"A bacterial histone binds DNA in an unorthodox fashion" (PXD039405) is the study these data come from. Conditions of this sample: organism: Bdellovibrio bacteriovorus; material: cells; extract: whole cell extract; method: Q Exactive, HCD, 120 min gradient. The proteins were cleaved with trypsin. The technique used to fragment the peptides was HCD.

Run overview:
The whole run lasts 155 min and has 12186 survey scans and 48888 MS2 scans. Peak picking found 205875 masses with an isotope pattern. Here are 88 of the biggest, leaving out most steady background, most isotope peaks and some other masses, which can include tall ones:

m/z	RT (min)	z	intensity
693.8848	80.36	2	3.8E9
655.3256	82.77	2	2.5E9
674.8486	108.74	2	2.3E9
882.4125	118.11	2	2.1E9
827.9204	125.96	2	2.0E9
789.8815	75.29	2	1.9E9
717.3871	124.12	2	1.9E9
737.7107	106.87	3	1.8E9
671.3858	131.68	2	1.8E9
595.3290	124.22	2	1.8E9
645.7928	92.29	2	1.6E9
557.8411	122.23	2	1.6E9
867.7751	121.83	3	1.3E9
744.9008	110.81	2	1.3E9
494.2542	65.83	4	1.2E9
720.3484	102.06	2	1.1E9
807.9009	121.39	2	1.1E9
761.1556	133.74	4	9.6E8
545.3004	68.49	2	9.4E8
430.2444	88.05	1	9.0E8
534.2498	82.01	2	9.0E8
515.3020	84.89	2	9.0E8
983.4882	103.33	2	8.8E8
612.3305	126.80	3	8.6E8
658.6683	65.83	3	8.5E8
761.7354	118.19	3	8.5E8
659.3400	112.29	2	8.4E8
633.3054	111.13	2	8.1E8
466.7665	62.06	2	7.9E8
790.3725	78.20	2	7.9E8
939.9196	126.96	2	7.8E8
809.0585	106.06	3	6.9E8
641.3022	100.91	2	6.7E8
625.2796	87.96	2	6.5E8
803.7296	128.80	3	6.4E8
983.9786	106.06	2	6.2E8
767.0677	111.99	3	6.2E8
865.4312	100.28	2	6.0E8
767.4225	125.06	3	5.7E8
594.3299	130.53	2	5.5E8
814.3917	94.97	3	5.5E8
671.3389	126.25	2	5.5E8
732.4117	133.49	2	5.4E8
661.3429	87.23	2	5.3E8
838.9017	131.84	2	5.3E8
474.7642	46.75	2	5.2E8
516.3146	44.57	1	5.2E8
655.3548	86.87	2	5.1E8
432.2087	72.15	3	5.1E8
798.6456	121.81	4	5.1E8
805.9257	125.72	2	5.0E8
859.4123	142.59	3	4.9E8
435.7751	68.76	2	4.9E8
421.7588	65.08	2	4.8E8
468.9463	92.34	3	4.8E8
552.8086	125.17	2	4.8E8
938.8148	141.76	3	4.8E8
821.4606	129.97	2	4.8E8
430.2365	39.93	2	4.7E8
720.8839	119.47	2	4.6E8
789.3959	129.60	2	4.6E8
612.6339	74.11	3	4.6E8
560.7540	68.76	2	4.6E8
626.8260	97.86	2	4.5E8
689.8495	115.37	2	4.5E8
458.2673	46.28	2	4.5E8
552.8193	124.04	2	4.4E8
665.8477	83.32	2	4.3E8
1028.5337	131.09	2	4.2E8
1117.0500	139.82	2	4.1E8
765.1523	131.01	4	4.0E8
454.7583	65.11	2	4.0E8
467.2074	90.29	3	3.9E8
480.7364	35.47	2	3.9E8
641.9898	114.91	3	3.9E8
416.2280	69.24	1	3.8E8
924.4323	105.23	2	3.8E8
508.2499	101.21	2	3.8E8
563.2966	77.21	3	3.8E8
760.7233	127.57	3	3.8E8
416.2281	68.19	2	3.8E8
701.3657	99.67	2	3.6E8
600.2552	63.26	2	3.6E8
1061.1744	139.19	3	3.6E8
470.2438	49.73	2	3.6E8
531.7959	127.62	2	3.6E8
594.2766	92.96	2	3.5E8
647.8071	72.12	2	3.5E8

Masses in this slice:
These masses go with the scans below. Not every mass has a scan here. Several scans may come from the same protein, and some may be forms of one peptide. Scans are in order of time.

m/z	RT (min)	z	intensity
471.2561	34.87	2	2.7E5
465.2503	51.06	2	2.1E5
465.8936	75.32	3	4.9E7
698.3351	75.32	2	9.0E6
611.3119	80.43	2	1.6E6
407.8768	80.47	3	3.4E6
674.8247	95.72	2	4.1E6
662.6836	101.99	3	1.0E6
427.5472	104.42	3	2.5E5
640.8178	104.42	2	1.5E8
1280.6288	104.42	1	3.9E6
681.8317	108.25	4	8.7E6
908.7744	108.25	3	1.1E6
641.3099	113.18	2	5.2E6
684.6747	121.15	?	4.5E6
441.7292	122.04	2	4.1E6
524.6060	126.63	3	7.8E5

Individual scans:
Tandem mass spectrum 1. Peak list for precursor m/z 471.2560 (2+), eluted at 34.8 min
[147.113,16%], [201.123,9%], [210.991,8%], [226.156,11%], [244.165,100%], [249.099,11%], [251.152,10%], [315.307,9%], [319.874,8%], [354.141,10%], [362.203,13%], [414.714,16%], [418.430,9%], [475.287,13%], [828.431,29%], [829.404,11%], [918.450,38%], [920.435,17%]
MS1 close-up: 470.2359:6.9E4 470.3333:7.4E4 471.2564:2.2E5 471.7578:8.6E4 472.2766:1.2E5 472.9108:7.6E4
Rank 1: LSEHLSQK, very high
Source protein: Putative enzyme of sugar metabolism (yeeZ, Q6MPE4)
Peak labels:
414.714,y7²⁺
147.113,y1
362.203,y3
475.287,y4
354.141,internal SEH
201.123,b2

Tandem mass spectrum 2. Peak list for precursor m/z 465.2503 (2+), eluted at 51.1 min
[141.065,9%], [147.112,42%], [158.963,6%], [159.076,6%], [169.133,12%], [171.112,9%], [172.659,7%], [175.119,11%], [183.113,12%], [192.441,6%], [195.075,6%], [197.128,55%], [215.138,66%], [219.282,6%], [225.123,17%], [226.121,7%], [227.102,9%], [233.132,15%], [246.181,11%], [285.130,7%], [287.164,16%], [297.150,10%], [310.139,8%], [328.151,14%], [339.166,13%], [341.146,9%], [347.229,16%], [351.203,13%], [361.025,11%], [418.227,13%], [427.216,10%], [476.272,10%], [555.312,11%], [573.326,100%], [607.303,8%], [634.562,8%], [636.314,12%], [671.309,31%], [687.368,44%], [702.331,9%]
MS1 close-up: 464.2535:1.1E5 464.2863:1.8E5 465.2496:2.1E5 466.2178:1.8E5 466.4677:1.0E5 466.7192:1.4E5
Rank 1: ELNPETVK, very high
Source protein: N-acetyltransferase domain-containing protein (Bd2465, Q6MKD4)
Peak labels:
573.326,y5
215.138,a2
687.368,y6
147.112,y1
225.123,b2-H2O
347.229,y3
287.164,y5²⁺
328.151,internal PET
339.166,b3-H2O
555.312,y5-H2O
246.181,y2
476.272,y4
427.216,internal PETV
341.146,internal NPE
227.102,internal PE
310.139,internal PET-H2O

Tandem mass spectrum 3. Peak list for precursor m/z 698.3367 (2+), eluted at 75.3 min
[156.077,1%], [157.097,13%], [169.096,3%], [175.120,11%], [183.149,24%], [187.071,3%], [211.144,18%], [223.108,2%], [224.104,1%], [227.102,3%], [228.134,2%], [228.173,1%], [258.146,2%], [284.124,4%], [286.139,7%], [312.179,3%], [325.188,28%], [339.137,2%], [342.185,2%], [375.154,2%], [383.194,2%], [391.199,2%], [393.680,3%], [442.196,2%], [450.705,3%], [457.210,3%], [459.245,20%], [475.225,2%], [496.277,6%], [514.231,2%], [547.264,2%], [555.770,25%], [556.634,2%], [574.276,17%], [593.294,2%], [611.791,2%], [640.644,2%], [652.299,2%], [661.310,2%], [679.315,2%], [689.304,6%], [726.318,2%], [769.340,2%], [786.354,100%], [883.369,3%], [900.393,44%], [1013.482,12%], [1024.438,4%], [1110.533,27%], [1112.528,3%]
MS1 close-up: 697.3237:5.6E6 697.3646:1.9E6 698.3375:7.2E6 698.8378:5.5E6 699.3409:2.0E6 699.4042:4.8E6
Rank 1: VGEPLNPDDFHR, very high
Source protein: N-acetyltransferase domain-containing protein (Bd2465, Q6MKD4)
Peak labels:
786.354,y6
900.393,y7
325.188,internal PLN
1110.533,y9
555.770,y9²⁺
183.149,internal PL-CO
459.245,y3
211.144,internal PL
574.276,y4
157.097,b2
1013.482,y8
175.120,y1
286.139,b3
689.304,y5
496.277,b5
284.124,internal GEP
883.369,y7-NH3
450.705,y7²⁺
312.179,y2
227.102,internal EP
187.071,internal GE
393.680,y6²⁺
547.264,y9-NH3²⁺
593.294,b6-NH3
383.194,b4
652.299,internal PLNPDD
258.146,a3
228.134,internal LN

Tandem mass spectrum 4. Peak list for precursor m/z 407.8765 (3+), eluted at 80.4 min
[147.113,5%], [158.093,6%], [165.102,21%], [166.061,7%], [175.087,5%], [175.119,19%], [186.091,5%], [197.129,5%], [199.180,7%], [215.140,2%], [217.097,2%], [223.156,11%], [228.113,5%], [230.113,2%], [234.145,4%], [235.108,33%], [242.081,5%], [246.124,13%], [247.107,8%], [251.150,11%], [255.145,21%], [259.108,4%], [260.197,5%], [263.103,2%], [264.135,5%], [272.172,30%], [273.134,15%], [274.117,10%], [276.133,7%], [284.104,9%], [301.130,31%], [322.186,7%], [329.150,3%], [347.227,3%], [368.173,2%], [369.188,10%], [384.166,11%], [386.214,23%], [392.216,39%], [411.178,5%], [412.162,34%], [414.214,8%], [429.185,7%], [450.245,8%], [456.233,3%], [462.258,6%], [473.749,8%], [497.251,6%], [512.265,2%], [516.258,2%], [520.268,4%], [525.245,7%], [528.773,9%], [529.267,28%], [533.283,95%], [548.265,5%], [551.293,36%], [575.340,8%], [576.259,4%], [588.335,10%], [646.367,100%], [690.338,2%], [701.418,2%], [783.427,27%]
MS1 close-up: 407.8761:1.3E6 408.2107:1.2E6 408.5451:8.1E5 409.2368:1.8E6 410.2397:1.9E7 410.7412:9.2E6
Rank 1: FQYHLFNPR, very high
Source protein: N-acetyltransferase domain-containing protein (Bd2465, Q6MKD4)
Peak labels:
646.367,y5
533.283,y4
392.216,y6²⁺
301.130,internal YH
272.172,y2
529.267,y8-NH3²⁺
783.427,y6
386.214,y3
255.145,y2-NH3
175.119,y1
273.134,internal YH-CO
251.150,internal HL
223.156,internal HL-CO
369.188,y3-NH3
414.214,internal YHL
473.749,y7²⁺
276.133,b2
429.185,internal QYH
158.093,y1-NH3
548.265,a4
259.108,b2-NH3
576.259,b4
512.265,internal HLFN
516.258,y4-NH3

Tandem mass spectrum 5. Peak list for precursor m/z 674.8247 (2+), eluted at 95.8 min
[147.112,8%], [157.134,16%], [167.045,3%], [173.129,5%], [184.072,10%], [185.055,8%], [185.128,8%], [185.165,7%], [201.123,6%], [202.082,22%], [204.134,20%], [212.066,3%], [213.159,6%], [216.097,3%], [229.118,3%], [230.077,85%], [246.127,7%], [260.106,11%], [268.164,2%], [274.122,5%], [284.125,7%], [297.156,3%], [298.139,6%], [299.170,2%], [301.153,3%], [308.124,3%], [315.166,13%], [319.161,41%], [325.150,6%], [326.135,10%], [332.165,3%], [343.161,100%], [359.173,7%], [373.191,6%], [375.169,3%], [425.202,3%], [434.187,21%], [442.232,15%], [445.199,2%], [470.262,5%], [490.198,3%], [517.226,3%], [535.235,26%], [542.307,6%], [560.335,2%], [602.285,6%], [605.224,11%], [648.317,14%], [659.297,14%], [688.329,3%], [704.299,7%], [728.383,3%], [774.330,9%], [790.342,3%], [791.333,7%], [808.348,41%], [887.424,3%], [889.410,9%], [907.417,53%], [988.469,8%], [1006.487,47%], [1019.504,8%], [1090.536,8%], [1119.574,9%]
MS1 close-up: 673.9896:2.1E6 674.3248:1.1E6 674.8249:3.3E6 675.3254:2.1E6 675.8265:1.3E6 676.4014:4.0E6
Rank 1: NDIVVC(+57.02)LTDN(+0.98)GK, very high
Source protein: N-acetyltransferase domain-containing protein (Bd2465, Q6MKD4)
Peak labels:
343.161,b3
230.077,b2
907.417,y8
1006.487,y9
319.161,y3
808.348,y7
535.235,y5
202.082,a2
434.187,y4
204.134,y2
442.232,b4
648.317,y6
315.166,a3
260.106,internal VC(+57.02)
326.135,b3-NH3
889.410,y8-H2O
1119.574,y10
147.112,y1
988.469,y9-H2O
185.165,internal IV-CO
246.127,internal C(+57.02)L-CO
359.173,internal VVC(+57.02)
201.123,internal DI-CO
373.191,internal VC(+57.02)L
325.150,b3-H2O
213.159,internal IV
274.122,internal C(+57.02)L
490.198,internal C(+57.02)LTD
229.118,internal DI
790.342,y7-H2O
425.202,b4-NH3
301.153,y3-H2O
517.226,y5-H2O
212.066,b2-H2O
375.169,internal C(+57.02)LT

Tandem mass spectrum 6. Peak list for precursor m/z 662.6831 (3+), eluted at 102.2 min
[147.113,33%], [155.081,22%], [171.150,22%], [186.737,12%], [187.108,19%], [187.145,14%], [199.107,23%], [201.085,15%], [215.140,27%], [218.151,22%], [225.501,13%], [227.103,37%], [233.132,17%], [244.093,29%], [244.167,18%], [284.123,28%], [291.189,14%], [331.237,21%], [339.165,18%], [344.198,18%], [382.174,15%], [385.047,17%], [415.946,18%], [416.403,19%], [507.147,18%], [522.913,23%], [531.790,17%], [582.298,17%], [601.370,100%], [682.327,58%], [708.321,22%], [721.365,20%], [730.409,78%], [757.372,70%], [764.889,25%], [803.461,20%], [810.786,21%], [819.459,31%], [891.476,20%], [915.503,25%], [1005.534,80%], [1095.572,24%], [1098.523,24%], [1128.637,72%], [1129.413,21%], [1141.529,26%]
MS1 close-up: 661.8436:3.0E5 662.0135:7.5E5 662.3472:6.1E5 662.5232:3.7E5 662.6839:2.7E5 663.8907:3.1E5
Rank 1: no peptide assigned

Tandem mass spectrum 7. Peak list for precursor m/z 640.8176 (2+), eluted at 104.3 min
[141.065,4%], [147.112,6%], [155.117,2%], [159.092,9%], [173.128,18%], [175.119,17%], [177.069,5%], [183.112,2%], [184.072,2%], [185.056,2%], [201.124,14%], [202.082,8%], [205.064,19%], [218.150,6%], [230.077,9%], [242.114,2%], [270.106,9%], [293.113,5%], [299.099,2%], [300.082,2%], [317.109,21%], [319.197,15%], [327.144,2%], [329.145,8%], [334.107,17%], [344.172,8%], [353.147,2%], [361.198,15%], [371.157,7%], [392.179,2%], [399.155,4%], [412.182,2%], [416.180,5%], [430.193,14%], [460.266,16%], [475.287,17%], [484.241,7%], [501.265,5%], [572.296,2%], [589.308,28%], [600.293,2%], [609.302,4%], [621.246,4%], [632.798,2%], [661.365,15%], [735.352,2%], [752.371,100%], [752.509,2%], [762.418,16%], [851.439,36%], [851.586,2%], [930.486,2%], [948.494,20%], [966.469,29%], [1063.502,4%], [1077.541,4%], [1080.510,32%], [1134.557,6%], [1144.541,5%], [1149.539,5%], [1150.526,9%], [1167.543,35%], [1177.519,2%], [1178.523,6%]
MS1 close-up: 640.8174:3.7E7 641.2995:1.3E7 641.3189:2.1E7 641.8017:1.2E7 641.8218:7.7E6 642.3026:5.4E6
Rank 1: LSNDVYEVWR, very high
Source protein: N-acetyltransferase domain-containing protein (Bd2465, Q6MKD4)
Peak labels:
752.371,y5
851.439,y6
1167.543,y9
1080.510,y8
966.469,y7
589.308,y4
317.109,internal SND
173.128,a2
175.119,y1
460.266,y3
361.198,y2
430.193,b4
201.124,b2
1150.526,y9-NH3
159.092,immonium W
230.077,internal ND
202.082,internal SN
344.172,y2-NH3
329.145,internal NDV
293.113,internal YE
416.180,internal SNDV
1149.539,y9-H2O
392.179,internal VYE
183.112,b2-H2O
299.099,internal SND-H2O
412.182,b4-H2O
735.352,y5-NH3
184.072,internal SN-H2O
Further peaks fit a co-eluting peptide: M(+15.99)GEWTWGVTAK, charge 2, m/z 641.30; its peaks: y1 147.112, b2 205.064, y2 218.150, y3 319.197, b3 334.107, y5 475.287, y6 661.365, y7 762.418, y8 948.494, y9 1077.541, y10 1134.557

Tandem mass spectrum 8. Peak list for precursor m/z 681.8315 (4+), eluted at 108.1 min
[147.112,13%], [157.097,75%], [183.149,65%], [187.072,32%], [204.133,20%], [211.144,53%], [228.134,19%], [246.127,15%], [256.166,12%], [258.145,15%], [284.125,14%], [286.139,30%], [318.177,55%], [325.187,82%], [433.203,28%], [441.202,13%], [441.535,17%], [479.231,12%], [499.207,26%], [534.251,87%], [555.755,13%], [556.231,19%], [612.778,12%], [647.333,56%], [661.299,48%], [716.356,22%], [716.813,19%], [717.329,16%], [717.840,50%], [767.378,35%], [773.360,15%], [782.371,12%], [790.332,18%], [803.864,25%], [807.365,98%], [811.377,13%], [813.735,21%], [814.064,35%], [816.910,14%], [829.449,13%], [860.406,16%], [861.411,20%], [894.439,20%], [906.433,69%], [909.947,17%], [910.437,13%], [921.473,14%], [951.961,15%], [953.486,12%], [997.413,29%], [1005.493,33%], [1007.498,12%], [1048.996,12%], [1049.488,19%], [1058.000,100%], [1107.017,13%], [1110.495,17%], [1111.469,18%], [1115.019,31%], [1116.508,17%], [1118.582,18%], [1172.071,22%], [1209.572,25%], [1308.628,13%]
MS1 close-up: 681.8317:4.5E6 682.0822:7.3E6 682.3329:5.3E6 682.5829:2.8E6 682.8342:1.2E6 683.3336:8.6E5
Compared with scan 3, this peptide measures about 1328.64 Da heavier. Shared peaks include that scan's b2 and b3. Shifted by that mass, divided by the ion's charge: that scan's y6²⁺ to 1058.000 (y18²⁺ here), y7²⁺ to 1115.019 (y19²⁺ here).
Rank 1: VGEPLNPDDFHRNDIVVC(+57.02)LTDNGK, very high
Source protein: N-acetyltransferase domain-containing protein (Bd2465, Q6MKD4)
Peak labels:
1058.000,y18²⁺
807.365,y7
534.251,y5
325.187,internal PLN
157.097,b2
906.433,y8
183.149,internal PL-CO
647.333,y6
318.177,y3
211.144,internal PL
814.064,y21³⁺ isotope
1005.493,y9
187.072,internal GE
1115.019,y19²⁺
286.139,b3
433.203,y4
803.864,b14²⁺
813.735,y21³⁺
204.133,y2
894.439,y15²⁺
1049.488,y18-NH3²⁺
228.134,internal LN
1118.582,y10
790.332,y7-NH3
909.947,b16²⁺
860.406,b15²⁺
951.961,y16²⁺
258.145,a3
284.125,internal GEP
147.112,y1
1048.996,y18-H2O²⁺

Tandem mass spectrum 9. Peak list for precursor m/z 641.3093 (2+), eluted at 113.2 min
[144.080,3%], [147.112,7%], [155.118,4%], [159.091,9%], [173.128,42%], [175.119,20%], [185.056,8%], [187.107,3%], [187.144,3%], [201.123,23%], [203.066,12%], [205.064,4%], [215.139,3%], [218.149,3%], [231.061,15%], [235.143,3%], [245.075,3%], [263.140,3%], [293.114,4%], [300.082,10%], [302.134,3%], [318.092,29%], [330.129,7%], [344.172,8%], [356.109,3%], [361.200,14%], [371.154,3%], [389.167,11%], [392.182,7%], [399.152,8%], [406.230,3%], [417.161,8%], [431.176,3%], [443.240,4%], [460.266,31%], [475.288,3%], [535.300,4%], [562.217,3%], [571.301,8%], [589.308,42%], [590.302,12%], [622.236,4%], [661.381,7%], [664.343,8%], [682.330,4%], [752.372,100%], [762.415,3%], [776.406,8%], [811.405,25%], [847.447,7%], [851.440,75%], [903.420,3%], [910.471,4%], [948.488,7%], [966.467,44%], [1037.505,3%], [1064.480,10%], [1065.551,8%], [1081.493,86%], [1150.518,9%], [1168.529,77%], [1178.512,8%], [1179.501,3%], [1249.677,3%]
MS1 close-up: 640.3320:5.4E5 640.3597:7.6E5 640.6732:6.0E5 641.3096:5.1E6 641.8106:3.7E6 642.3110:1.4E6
Relative to scan 7, this peptide measures about 0.98 Da heavier. Shared peaks include that scan's b2, y1, y2, y3, y4, y5, y6 and y7. Shifted by that mass: that scan's b4 to 431.176, y8 to 1081.493, y9 to 1168.529.
Rank 1: LSN(+0.98)DVYEVWR, very high
Source protein: N-acetyltransferase domain-containing protein (Bd2465, Q6MKD4)
Peak labels:
752.372,y5
1081.493,y8
1168.529,y9
851.440,y6
966.467,y7
173.128,a2
589.308,y4
460.266,y3
318.092,internal SN(+0.98)D
201.123,b2
175.119,y1
231.061,internal N(+0.98)D
361.200,y2
203.066,internal SN(+0.98)
300.082,internal SN(+0.98)D-H2O
1150.518,y9-H2O
159.091,immonium W
344.172,y2-NH3
185.056,internal SN(+0.98)-H2O
571.301,y4-H2O
417.161,internal SN(+0.98)DV
392.182,internal VYE
330.129,internal N(+0.98)DV
293.114,internal YE
443.240,y3-NH3
235.143,internal VY-CO
431.176,b4
263.140,internal VY

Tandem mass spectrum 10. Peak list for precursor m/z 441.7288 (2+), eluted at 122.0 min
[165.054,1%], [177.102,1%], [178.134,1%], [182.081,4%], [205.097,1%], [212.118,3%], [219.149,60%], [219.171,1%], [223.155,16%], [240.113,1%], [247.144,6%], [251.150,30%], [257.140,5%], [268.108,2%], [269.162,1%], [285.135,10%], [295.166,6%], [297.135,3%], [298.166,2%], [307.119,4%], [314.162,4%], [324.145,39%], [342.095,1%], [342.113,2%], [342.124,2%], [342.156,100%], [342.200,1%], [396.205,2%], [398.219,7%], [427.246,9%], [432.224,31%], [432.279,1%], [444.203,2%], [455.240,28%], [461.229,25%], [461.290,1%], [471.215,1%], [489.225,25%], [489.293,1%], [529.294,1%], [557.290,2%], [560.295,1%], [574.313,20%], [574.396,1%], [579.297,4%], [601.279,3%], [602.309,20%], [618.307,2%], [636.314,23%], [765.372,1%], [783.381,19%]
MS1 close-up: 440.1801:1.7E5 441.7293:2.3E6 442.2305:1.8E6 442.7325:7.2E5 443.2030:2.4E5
Rank 1: VFGFHLY, very high
Source protein: N-acetyltransferase domain-containing protein (Bd2465, Q6MKD4)
Peak labels:
342.156,internal GFH
219.149,a2
432.224,y3
455.240,internal GFHL
489.225,internal FGFH
636.314,y5
783.381,y6
398.219,internal FHL
295.166,y2
247.144,b2
579.297,y4
182.081,y1

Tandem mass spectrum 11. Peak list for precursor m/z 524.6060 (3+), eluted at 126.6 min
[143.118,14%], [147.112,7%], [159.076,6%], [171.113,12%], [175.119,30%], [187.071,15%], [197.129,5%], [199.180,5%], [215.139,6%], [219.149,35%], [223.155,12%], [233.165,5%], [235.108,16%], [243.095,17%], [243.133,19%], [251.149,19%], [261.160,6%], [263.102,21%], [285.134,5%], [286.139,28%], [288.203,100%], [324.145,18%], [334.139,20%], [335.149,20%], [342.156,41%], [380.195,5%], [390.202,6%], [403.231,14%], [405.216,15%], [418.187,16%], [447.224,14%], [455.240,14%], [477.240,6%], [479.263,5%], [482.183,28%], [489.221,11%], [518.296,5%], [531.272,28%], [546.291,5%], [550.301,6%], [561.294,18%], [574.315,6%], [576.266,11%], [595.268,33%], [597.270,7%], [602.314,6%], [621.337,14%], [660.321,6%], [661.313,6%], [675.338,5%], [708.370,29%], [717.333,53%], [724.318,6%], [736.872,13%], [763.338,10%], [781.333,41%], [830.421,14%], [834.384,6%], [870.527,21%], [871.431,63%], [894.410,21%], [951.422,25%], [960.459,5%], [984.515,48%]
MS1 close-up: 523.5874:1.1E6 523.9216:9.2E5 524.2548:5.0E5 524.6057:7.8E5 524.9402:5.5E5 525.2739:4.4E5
Rank 1: VFGFHLYSAFDLR, very high
Source protein: N-acetyltransferase domain-containing protein (Bd2465, Q6MKD4)
Peak labels:
288.203,y2
871.431,y7
984.515,y8
342.156,internal GFH
219.149,a2
175.119,y1
708.370,y6
334.139,internal AFD
561.294,y9²⁺
403.231,y3
447.224,internal AFDL
621.337,y5
455.240,internal GFHL
736.872,y12²⁺
550.301,y4
Further peaks fit a co-eluting peptide: VADFLELGELM(+15.99)C(+57.02)R, charge 3, m/z 523.59; its peaks: b2 171.113, b3 286.139, y2 335.149, y3 482.183, b5 546.291, y4 595.268, b6 675.338, y5 724.318, y6 781.333

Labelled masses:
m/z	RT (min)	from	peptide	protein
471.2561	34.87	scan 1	LSEHLSQK	yeeZ
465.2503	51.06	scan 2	ELNPETVK	N-acetyltransferase domain-containing protein (Q6MKD4)
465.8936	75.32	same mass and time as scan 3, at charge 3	VGEPLNPDDFHR	N-acetyltransferase domain-containing protein (Q6MKD4)
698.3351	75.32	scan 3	VGEPLNPDDFHR	N-acetyltransferase domain-containing protein (Q6MKD4)
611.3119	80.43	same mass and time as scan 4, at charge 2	FQYHLFNPR	N-acetyltransferase domain-containing protein (Q6MKD4)
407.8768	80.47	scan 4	FQYHLFNPR	N-acetyltransferase domain-containing protein (Q6MKD4)
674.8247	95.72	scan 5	NDIVVC(+57.02)LTDN(+0.98)GK	N-acetyltransferase domain-containing protein (Q6MKD4)
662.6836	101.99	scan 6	no label	-
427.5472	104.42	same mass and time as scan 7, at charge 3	LSNDVYEVWR	N-acetyltransferase domain-containing protein (Q6MKD4)
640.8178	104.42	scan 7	LSNDVYEVWR	N-acetyltransferase domain-containing protein (Q6MKD4)
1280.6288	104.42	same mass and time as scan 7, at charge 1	LSNDVYEVWR	N-acetyltransferase domain-containing protein (Q6MKD4)
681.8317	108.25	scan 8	VGEPLNPDDFHRNDIVVC(+57.02)LTDNGK	N-acetyltransferase domain-containing protein (Q6MKD4)
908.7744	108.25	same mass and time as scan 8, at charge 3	VGEPLNPDDFHRNDIVVC(+57.02)LTDNGK	N-acetyltransferase domain-containing protein (Q6MKD4)
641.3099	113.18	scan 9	LSN(+0.98)DVYEVWR	N-acetyltransferase domain-containing protein (Q6MKD4)
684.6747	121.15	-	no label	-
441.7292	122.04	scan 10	VFGFHLY	N-acetyltransferase domain-containing protein (Q6MKD4)
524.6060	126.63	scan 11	VFGFHLYSAFDLR	N-acetyltransferase domain-containing protein (Q6MKD4)

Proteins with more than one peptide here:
- Scans 2, 3, 4, 5, 7, 8, 9, 10 and 11: 8 peptides of N-acetyltransferase domain-containing protein (Bd2465, Q6MKD4). These scans cover residues 4-30 and 40-76 of its 225 residues.